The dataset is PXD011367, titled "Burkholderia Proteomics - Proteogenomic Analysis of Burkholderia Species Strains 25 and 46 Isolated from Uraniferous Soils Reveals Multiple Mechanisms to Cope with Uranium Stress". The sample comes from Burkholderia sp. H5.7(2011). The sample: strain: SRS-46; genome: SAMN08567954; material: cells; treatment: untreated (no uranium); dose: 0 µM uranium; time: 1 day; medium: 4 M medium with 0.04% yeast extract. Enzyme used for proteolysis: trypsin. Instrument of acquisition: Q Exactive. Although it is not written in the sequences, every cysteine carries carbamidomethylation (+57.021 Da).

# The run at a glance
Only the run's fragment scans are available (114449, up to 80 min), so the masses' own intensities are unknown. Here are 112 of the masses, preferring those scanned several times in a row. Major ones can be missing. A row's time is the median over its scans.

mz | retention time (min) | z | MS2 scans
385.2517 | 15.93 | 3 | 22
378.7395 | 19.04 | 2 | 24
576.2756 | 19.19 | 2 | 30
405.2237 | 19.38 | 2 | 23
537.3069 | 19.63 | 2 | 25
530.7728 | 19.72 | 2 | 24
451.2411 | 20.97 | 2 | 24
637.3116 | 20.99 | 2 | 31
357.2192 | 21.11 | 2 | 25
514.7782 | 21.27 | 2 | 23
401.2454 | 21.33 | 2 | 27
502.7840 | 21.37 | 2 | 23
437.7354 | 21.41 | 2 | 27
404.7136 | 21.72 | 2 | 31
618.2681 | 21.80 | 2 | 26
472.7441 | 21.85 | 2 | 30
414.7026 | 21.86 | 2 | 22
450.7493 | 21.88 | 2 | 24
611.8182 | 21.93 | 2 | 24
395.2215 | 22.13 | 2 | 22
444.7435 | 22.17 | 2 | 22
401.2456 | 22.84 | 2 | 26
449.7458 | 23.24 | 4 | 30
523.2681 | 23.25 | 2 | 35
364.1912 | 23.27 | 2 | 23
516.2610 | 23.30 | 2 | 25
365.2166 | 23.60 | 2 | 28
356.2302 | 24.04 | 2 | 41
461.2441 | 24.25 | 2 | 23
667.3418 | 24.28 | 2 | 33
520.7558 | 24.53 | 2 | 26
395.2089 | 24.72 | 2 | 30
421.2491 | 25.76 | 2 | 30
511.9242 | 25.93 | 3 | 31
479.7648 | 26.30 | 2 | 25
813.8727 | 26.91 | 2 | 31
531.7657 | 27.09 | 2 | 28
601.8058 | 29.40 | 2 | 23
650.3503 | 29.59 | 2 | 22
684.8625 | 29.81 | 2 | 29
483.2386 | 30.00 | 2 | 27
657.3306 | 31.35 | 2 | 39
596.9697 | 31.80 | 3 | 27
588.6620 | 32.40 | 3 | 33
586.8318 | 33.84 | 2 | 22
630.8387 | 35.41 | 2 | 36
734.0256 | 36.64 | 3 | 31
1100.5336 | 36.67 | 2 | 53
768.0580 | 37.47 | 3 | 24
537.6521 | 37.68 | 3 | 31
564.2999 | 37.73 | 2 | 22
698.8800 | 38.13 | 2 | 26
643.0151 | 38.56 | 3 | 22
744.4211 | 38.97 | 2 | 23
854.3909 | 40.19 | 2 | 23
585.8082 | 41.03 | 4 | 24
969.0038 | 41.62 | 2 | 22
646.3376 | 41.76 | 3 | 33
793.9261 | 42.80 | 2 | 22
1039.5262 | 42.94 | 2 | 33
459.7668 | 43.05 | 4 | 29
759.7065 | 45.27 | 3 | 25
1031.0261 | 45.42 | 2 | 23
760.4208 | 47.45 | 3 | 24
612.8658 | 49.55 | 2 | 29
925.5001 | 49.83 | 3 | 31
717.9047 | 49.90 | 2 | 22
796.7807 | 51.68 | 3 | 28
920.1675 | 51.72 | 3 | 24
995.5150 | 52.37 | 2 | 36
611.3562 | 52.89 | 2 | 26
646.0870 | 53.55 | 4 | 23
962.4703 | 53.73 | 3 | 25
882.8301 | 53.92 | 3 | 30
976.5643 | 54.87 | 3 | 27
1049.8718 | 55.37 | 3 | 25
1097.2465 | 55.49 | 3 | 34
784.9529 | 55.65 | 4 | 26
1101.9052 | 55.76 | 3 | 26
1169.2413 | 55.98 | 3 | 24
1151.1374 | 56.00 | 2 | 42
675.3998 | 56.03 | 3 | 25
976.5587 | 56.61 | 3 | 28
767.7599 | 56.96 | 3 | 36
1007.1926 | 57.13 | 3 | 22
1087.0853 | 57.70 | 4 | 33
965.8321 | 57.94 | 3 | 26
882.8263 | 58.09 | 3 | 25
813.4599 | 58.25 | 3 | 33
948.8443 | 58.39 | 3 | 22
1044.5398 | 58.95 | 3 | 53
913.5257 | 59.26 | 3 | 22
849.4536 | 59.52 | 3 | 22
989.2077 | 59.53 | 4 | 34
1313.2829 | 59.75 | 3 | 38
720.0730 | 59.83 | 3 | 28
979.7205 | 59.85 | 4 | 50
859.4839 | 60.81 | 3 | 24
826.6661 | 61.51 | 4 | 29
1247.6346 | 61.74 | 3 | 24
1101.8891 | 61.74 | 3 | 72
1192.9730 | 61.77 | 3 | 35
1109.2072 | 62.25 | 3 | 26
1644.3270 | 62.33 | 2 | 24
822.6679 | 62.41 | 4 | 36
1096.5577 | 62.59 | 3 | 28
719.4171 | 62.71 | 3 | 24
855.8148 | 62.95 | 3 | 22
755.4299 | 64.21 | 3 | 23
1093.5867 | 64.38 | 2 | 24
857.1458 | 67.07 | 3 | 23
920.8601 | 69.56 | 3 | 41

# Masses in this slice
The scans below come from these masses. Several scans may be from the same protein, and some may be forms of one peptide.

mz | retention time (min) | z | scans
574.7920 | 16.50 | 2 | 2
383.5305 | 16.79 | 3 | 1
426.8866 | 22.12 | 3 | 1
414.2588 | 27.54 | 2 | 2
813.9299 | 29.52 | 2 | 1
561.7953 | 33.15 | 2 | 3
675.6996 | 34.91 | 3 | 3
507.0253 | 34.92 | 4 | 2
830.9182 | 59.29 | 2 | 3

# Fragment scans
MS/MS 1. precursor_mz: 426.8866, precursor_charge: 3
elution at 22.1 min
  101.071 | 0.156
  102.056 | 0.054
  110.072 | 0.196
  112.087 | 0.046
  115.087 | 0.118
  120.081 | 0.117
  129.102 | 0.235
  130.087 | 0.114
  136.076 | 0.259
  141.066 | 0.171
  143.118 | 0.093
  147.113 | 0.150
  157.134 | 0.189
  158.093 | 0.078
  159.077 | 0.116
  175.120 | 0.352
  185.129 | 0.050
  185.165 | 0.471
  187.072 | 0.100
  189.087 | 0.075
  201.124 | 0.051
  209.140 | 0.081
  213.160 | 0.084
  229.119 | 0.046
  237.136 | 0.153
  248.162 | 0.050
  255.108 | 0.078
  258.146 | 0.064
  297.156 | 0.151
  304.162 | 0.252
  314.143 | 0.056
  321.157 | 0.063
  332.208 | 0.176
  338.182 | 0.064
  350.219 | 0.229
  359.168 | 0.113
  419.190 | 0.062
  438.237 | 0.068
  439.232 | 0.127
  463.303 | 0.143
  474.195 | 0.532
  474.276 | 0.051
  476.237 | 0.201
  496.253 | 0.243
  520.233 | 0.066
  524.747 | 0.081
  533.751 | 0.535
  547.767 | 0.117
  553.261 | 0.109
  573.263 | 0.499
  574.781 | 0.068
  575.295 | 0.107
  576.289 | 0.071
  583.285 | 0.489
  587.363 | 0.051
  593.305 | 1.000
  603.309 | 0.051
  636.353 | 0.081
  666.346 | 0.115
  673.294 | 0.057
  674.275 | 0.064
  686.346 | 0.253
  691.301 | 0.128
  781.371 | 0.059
Best candidate: LVDRSDPGTYR
Reliability: confident
Peak annotations:
Imm-R-NH3	112.087
Imm-Y	136.076
int. GT-H2O	141.066
y1-NH3	158.093
int. GT	159.077
y1	175.120
a2	185.165
b2	213.160
y5++	297.156
y2-NH3	321.157
y2	338.182
int. DRS	359.168
y3	439.232
int. DRSD	474.195
y8++	476.237
y4	496.253
y9-H2O++	524.747
y9++	533.751
y5-H2O	575.295
y10++	583.285
y5	593.305
b6	686.346
y6-NH3	691.301

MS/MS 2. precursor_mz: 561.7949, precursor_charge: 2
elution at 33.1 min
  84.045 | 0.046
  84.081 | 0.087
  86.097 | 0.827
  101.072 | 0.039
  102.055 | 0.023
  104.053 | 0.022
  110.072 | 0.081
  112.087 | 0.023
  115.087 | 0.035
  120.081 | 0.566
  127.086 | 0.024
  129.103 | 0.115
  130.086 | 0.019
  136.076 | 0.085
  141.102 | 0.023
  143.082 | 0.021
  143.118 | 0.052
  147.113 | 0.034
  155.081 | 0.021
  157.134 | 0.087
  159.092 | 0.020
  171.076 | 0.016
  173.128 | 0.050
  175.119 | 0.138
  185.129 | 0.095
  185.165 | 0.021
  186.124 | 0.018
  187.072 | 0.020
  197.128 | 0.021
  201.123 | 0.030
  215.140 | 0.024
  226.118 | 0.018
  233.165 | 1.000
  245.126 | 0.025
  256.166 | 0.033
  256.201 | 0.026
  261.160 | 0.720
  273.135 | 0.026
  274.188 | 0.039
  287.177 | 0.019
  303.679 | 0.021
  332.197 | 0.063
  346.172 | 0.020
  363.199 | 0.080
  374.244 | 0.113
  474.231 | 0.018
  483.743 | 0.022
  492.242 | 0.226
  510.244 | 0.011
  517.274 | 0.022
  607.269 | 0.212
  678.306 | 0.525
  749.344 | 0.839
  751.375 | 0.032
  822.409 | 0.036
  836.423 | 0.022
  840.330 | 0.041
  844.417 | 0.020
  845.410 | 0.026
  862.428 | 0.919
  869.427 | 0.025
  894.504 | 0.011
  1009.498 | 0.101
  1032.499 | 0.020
Best candidate: LFLAADETSR
Reliability: confident
Peak annotations:
Imm-E-H2O	84.045
Imm-L/I	86.097
Imm-E	102.055
Imm-R-NH3	112.087
int. AA-CO	115.087
Imm-F	120.081
int. AA	143.082
int. LA-CO	157.134
y1	175.119
int. LA	185.129
int. AD	187.072
a2	233.165
y2-NH3	245.126
int. LAA	256.166
b2	261.160
int. FLA	332.197
y3-NH3	346.172
y3	363.199
b3	374.244
y4-H2O	474.231
y4	492.242
y5	607.269
y6	678.306
y7	749.344
y8-H2O	844.417
y8	862.428
y9	1009.498

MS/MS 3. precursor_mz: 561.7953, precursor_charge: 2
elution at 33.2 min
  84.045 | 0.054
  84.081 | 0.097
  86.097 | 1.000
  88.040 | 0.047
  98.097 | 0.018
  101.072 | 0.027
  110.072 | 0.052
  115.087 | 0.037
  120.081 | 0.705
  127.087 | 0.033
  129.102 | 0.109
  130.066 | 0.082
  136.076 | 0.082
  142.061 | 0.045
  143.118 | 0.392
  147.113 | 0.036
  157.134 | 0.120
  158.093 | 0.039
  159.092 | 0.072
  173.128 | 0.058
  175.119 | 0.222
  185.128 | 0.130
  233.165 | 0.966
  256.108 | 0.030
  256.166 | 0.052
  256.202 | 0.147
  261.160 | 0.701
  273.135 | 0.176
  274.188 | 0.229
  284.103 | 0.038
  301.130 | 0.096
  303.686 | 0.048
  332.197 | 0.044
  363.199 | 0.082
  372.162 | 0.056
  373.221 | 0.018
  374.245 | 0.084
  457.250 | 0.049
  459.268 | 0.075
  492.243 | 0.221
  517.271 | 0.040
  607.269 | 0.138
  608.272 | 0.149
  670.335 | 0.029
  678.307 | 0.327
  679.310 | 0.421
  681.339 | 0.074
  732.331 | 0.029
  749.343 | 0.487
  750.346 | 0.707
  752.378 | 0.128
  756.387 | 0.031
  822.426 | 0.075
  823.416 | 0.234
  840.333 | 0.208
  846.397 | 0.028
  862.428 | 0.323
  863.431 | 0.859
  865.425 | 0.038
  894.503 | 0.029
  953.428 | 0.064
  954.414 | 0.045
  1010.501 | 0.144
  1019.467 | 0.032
The same precursor as scan 2 and at about the same time. Recurring here: that scan's b3, y1, y3, y4, y5, y6, y7 and y8.
Best candidate: LFLAADETSR
Reliability: confident
Peak annotations:
Imm-E-H2O	84.045
Imm-L/I	86.097
Imm-D	88.040
Imm-F	120.081
int. LA-CO	157.134
y1-NH3	158.093
y1	175.119
int. LA	185.128
a2	233.165
int. LAA	256.166
b2	261.160
int. FLA	332.197
y3	363.199
b3	374.245
y4	492.243
y5	607.269
y6	678.307
y7	749.343
y8	862.428

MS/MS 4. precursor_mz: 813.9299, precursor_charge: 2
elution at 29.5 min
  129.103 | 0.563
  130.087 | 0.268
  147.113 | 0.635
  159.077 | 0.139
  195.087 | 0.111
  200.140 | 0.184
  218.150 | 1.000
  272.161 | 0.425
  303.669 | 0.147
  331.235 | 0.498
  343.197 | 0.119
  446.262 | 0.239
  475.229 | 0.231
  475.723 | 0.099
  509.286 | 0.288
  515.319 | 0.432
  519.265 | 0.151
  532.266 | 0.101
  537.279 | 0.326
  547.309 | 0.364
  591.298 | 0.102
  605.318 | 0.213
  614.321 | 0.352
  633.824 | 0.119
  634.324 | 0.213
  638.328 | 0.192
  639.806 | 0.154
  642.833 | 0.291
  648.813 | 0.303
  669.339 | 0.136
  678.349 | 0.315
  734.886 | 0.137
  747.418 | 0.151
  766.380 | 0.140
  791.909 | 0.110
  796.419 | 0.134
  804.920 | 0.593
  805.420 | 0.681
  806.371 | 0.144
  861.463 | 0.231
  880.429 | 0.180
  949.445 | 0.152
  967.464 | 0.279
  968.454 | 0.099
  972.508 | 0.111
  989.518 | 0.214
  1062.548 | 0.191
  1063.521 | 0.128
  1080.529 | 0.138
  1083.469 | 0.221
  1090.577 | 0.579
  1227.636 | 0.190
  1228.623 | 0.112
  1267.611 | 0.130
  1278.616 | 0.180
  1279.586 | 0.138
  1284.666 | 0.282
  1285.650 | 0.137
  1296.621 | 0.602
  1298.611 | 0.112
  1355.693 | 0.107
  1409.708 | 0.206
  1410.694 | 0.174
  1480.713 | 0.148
Best candidate: TGLAGHTQNSITDIAK
Reliability: confident
Peak annotations:
y1-H2O	129.103
y1-NH3	130.087
y1	147.113
b2	159.077
int. GH	195.087
y2-H2O	200.140
y2	218.150
b3	272.161
y3	331.235
b4	343.197
y4	446.262
b10-H2O++	475.229
b10-NH3++	475.723
a6	509.286
b6-H2O	519.265
b11-NH3++	532.266
b6	537.279
y5	547.309
b12++	591.298
y11-H2O++	605.318
y11++	614.321
y12-H2O++	633.824
y12-NH3++	634.324
b7	638.328
b13-H2O++	639.806
y12++	642.833
b13++	648.813
y13-H2O++	669.339
y13++	678.349
y14++	734.886
y7	747.418
b8	766.380
precursor-H2O++	804.920
precursor-NH3++	805.420
y8	861.463
b9	880.429
b10-H2O	949.445
b10	967.464
y9-NH3	972.508
y9	989.518
b11-H2O	1062.548
b11-NH3	1063.521
y10	1090.577
y11	1227.636
b13-H2O	1278.616
b13-NH3	1279.586
y12	1284.666
b13	1296.621
y13	1355.693
b14	1409.708

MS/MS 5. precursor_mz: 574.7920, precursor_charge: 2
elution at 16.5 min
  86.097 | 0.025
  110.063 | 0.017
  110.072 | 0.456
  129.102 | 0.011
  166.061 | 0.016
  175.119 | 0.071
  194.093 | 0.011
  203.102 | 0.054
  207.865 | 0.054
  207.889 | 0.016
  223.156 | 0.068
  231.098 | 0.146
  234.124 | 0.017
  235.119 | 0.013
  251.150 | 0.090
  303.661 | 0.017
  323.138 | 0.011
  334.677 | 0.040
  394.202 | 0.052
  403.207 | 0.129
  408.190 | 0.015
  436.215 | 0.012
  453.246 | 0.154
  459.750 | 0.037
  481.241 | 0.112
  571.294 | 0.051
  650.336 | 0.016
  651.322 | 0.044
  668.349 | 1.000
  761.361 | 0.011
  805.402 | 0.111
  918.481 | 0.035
Best candidate: TELHPSTAHR
Reliability: confident
Peak annotations:
Imm-L/I	86.097
Imm-H	110.072
y1	175.119
a2	203.102
int. LH-CO	223.156
b2	231.098
int. HP	235.119
int. LH	251.150
y6++	334.677
y7-H2O++	394.202
y7++	403.207
a4	453.246
y8++	459.750
b4	481.241
y5	571.294
y6-H2O	650.336
y6-NH3	651.322
y6	668.349
y7	805.402
y8	918.481

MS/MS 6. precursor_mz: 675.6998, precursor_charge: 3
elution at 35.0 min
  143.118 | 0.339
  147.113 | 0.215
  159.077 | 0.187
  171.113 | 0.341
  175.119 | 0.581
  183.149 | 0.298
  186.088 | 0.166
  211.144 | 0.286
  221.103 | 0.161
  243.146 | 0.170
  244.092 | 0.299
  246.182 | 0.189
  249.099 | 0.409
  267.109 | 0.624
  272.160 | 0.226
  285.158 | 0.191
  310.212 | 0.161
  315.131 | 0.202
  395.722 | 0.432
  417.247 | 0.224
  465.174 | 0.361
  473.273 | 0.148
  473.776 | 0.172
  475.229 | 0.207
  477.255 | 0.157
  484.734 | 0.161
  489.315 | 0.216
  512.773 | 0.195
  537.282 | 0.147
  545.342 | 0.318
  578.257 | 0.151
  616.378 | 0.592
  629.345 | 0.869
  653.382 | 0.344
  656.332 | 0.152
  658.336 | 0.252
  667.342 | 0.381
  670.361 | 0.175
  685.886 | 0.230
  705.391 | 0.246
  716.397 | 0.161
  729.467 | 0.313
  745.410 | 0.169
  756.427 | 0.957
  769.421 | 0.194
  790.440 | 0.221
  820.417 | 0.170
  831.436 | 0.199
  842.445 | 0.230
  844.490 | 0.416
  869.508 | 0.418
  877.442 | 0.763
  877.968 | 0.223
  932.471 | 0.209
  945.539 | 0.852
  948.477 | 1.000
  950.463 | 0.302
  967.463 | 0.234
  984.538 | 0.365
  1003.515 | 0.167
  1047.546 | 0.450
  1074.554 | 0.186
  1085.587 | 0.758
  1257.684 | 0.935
Compared with scan 4, this peptide measures about 398.23 Da heavier. Shared peaks include scan 4's b2, b3, b6 and b10. Moved by the same mass: that scan's y1 to 545.342 (y4 here), y2 to 616.378 (y5 here), y3 to 729.467 (y6 here), y4 to 844.490 (y7 here), y5 to 945.539 (y8 here).
Best candidate: TGLAGHTQNSITDIAKLER
Reliability: confident
Peak annotations:
b2	159.077
y1	175.119
b3	272.160
y3	417.247
y8++	473.273
y8++ isotope	473.776
b10-H2O++	475.229
b6	537.282
y4	545.342
y5	616.378
y6	729.467
y7	844.490
y8	945.539
b10	967.463

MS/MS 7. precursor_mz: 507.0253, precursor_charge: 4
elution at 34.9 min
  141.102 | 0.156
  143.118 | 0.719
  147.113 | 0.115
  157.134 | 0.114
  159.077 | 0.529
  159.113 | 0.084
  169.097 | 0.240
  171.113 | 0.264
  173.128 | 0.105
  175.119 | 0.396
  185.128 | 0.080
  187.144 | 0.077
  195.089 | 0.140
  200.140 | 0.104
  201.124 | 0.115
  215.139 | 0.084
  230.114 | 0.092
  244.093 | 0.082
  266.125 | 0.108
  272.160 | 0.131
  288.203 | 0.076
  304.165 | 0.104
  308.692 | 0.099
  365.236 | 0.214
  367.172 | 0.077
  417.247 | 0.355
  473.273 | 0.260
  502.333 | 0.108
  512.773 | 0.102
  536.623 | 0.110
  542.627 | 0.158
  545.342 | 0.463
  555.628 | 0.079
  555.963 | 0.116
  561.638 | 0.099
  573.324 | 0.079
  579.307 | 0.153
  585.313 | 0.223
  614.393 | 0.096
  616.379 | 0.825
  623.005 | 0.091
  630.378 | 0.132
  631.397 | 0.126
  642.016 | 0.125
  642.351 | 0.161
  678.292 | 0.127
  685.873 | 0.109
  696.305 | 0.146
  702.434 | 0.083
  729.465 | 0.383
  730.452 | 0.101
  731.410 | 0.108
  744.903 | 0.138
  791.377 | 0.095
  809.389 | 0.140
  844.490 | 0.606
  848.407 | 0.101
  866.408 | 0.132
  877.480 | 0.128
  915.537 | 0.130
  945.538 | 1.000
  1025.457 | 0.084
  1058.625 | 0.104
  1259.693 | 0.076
Same neutral mass as scan 6, in a different charge state and at about the same time. Shared peaks include that scan's y1, y3, y4, y5, y6, y7, y8 and y8++.
Best candidate: TGLAGHTQNSITDIAKLER
Reliability: confident
Peak annotations:
int. GL-CO	143.118
int. LA-CO	157.134
b2	159.077
int. GL	171.113
int. SI-CO	173.128
y1	175.119
int. LA	185.128
int. IT-CO	187.144
int. GH	195.089
int. AK	200.140
int. SI	201.124
int. IT	215.139
int. TQ	230.114
int. AGH	266.125
b3	272.160
y2	304.165
y5++	308.692
y6++	365.236
int. HTQ	367.172
y3	417.247
y8++	473.273
y14+++	542.627
y4	545.342
y15+++	561.638
y10++	573.324
y16+++	585.313
y5	616.379
y17+++	623.005
y18+++	642.016
y18+++ isotope	642.351
y12-NH3++	685.873
y6	729.465
y13++	744.903
y7	844.490
y8	945.538
y9	1058.625
y11	1259.693

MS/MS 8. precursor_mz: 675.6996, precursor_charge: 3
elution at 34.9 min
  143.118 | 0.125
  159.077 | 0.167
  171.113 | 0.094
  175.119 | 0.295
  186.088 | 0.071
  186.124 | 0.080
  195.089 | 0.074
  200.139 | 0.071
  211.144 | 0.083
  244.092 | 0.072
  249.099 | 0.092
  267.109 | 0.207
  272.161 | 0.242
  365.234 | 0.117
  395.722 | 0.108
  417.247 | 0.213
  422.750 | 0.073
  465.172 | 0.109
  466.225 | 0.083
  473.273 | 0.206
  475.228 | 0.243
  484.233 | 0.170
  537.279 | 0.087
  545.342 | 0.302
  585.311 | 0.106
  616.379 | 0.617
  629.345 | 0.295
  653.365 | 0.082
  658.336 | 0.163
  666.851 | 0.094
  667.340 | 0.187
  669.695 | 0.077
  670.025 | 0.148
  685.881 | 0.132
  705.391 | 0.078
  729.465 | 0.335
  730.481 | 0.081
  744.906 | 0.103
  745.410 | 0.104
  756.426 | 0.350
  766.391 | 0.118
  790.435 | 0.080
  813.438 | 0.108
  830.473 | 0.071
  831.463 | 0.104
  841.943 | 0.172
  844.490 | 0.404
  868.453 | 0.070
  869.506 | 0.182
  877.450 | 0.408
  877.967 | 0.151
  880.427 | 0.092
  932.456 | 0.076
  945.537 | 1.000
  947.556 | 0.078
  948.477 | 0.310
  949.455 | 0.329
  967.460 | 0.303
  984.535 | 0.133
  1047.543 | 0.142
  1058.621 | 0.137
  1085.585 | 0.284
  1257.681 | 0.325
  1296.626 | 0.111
The same precursor as scan 6 and at about the same time. Recurring here: that scan's y1, y3, y4, y5, y6, y7, y8 and y8++.
Best candidate: TGLAGHTQNSITDIAKLER
Reliability: confident
Peak annotations:
int. GL-CO	143.118
b2	159.077
int. GL	171.113
y1	175.119
int. GH	195.089
int. AK	200.139
b3	272.161
y6++	365.234
y3	417.247
y7++	422.750
y8++	473.273
b10-H2O++	475.228
b10++	484.233
b6	537.279
y4	545.342
y16+++	585.311
y5	616.379
precursor-H2O+++	669.695
precursor-NH3+++	670.025
y6	729.465
y13++	744.906
y13++ isotope	745.410
b8	766.391
y14++	813.438
y15++	841.943
y7	844.490
y16-H2O++	868.453
b9	880.427
y8	945.537
b10-H2O	949.455
b10	967.460
y9	1058.621
b13	1296.626

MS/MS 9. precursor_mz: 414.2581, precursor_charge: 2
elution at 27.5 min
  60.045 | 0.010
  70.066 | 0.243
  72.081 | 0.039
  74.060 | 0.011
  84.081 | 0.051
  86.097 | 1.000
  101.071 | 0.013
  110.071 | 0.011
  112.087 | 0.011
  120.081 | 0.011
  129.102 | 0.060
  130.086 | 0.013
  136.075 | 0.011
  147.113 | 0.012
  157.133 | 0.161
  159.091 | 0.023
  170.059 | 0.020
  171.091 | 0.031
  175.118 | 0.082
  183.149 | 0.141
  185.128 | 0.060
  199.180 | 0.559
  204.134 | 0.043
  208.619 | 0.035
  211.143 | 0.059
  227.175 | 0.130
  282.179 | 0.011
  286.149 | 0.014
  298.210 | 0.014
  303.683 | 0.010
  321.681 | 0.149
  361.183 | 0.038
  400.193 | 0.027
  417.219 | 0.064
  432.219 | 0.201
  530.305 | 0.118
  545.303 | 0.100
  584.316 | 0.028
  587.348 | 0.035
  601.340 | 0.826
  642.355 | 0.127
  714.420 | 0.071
Best candidate: LIALNQR
Reliability: probable
Peak annotations:
Imm-L/I	86.097
Imm-Q	101.071
Imm-R-NH3	112.087
int. IA-CO	157.133
y1	175.118
int. IA	185.128
a2	199.180
b2	227.175
y2-NH3	286.149
b3	298.210
y3-NH3	400.193
y3	417.219
y4	530.305
y5-NH3	584.316
y5	601.340
y6	714.420

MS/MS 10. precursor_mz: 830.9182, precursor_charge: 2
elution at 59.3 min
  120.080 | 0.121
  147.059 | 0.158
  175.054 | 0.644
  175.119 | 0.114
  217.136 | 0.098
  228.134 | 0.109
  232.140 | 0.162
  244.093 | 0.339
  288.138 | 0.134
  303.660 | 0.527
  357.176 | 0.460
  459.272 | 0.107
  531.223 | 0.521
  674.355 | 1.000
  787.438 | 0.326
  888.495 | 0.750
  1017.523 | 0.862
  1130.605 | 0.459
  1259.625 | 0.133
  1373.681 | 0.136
Best candidate: (carb)-MLNELETLSQNIGR
Reliability: probable
Peak annotations:
a1	147.059
b1	175.054
y1	175.119
int. LN	228.134
y2	232.140
int. NE	244.093
b2	288.138
int. LNE	357.176
y4	459.272
b4	531.223
y6	674.355
y7	787.438
y8	888.495
y9	1017.523
y10	1130.605
y12	1373.681

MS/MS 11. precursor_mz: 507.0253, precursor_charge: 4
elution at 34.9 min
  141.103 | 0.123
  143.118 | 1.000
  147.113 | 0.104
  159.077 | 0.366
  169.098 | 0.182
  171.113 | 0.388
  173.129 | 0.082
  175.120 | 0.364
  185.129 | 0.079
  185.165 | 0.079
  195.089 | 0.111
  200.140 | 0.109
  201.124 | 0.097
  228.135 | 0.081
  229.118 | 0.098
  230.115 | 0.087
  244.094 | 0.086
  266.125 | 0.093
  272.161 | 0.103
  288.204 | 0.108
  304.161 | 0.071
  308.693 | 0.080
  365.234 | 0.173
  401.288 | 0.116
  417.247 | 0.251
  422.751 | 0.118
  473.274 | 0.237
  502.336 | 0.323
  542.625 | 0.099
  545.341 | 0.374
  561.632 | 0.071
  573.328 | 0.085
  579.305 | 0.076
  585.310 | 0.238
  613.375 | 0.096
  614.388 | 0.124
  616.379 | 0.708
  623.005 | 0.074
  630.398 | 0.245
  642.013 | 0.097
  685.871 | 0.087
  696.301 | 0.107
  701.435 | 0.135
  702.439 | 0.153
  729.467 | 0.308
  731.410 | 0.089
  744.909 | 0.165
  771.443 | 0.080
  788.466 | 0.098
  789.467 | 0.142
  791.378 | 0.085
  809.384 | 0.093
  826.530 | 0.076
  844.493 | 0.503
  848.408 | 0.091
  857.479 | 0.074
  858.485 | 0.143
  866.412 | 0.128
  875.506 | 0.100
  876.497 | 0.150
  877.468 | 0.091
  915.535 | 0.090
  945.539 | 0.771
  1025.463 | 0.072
The same precursor as scan 7 and at about the same time. The peaks in common include that scan's y8++, y10++, y13++, y14+++, y15+++, y16+++, y17+++ and y18+++.
Best candidate: TGLAGHTQNSITDIAKLER
Reliability: confident
Peak annotations:
int. GL-CO	143.118
b2	159.077
int. GL	171.113
int. SI-CO	173.129
y1	175.120
int. LA	185.129
int. GH	195.089
int. AK	200.140
int. SI	201.124
int. DI	229.118
int. TQ	230.115
int. AGH	266.125
b3	272.161
y2	304.161
y5++	308.693
y6++	365.234
y3	417.247
y7++	422.751
y8++	473.274
y14+++	542.625
y4	545.341
y15+++	561.632
y10++	573.328
y16+++	585.310
y5	616.379
y17+++	623.005
y18+++	642.013
y12-NH3++	685.871
y6	729.467
y13++	744.909
y7	844.493
y16++	877.468
y8	945.539

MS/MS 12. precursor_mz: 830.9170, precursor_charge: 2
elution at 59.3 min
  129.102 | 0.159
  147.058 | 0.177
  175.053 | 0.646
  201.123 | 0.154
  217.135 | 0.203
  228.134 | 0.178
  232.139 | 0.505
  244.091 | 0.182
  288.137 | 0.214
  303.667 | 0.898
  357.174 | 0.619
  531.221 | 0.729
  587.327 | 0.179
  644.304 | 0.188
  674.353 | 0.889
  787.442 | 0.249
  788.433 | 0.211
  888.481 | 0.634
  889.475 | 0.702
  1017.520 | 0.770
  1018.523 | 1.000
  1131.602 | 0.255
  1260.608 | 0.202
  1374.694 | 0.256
The same precursor as scan 10 and at about the same time. The peaks in common include that scan's b1, b2, b4, y2, y6, y7, y8 and y9.
Best candidate: (carb)-MLNELETLSQNIGR
Reliability: probable
Peak annotations:
a1	147.058
b1	175.053
int. LS	201.123
int. LN	228.134
y2	232.139
int. NE	244.091
b2	288.137
int. LNE	357.174
b4	531.221
y5	587.327
b5	644.304
y6	674.353
y7	787.442
y8	888.481
y9	1017.520

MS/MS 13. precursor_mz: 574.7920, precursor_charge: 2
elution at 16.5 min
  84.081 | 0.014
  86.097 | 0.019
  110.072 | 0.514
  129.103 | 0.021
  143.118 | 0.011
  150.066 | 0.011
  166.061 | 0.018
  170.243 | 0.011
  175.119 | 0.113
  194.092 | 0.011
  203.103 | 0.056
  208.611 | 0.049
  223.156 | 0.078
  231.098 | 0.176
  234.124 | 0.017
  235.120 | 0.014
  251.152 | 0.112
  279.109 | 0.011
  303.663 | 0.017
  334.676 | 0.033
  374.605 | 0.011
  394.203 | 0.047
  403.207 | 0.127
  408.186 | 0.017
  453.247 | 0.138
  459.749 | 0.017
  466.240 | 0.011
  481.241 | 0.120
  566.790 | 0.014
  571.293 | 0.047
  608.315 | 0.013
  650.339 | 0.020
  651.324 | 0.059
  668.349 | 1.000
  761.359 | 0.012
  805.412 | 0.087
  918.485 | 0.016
Same precursor as scan 5 and at about the same time. The peaks in common include that scan's y1, y5, y6, y6++, y7, y7++, y8 and y8++.
Best candidate: TELHPSTAHR
Reliability: confident
Peak annotations:
Imm-L/I	86.097
Imm-H	110.072
y1	175.119
a2	203.103
int. LH-CO	223.156
b2	231.098
int. HP	235.120
int. LH	251.152
y6++	334.676
y7-H2O++	394.203
y7++	403.207
a4	453.247
y8++	459.749
b4	481.241
y5	571.293
y6-H2O	650.339
y6-NH3	651.324
y6	668.349
y7	805.412
y8	918.485

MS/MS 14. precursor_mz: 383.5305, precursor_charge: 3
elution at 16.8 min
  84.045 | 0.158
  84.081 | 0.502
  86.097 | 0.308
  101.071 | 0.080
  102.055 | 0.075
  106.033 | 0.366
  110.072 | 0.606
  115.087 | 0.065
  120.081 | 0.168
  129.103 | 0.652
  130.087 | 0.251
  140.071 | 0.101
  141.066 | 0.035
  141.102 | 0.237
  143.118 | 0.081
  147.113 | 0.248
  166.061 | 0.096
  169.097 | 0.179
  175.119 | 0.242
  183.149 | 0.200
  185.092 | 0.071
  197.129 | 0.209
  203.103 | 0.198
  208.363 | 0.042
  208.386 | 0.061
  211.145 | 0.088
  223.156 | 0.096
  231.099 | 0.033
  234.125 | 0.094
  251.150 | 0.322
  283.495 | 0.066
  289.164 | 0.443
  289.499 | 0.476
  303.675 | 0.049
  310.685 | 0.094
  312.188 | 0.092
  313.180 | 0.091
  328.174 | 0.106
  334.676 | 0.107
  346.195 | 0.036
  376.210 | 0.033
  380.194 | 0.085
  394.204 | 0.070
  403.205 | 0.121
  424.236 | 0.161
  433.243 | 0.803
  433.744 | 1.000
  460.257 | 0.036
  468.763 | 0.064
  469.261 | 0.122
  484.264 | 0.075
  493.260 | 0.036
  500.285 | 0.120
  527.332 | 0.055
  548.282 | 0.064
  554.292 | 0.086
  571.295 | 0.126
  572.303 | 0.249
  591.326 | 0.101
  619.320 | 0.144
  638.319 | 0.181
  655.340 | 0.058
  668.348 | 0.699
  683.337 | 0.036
The same neutral mass as scan 5, at another charge and at about the same time. Recurring here: that scan's b2, y1, y5, y6, y6++ and y7++.
Best candidate: TELHPSTAHR
Reliability: confident
Peak annotations:
Imm-E-H2O	84.045
Imm-L/I	86.097
Imm-E	102.055
Imm-H	110.072
y1	175.119
a2	203.103
b2	231.099
y4-NH3++	234.125
y6++	334.676
int. ELH	380.194
y7-H2O++	394.204
y7++	403.205
y4	484.264
y5	571.295
y6	668.348

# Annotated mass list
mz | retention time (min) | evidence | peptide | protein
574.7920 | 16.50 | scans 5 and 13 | TELHPSTAHR | IclR family transcriptional regulator (A0AB74DAR6)
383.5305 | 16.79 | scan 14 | TELHPSTAHR | IclR family transcriptional regulator (A0AB74DAR6)
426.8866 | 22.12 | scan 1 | LVDRSDPGTYR | IclR family transcriptional regulator (A0AB74DAR6)
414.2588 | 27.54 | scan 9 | LIALNQR | ATPase (A0A106VD55)
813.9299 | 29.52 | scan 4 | TGLAGHTQNSITDIAK | IclR family transcriptional regulator (A0AB74DAR6)
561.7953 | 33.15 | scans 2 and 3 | LFLAADETSR | IclR family transcriptional regulator (A0AB74DAR6)
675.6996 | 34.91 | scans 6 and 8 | TGLAGHTQNSITDIAKLER | IclR family transcriptional regulator (A0AB74DAR6)
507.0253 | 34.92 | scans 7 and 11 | TGLAGHTQNSITDIAKLER | IclR family transcriptional regulator (A0AB74DAR6)
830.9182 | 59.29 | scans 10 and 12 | (carb)-MLNELETLSQNIGR | ATPase (A0A106VD55)

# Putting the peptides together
- Scans 1, 2, 3, 4, 5, 6, 7, 8, 11, 13 and 14: 5 peptides of IclR family transcriptional regulator (DF015_07245, A0AB74DAR6, Burkholderia ubonensis). These scans cover residues 41-50, 60-70, 150-159 and 167-185 of its 269 residues.
- Scans 9, 10 and 12: 2 peptides of ATPase (WJ68_04470, A0A106VD55, Burkholderia ubonensis). These scans cover residues 1-21 of its 116 residues.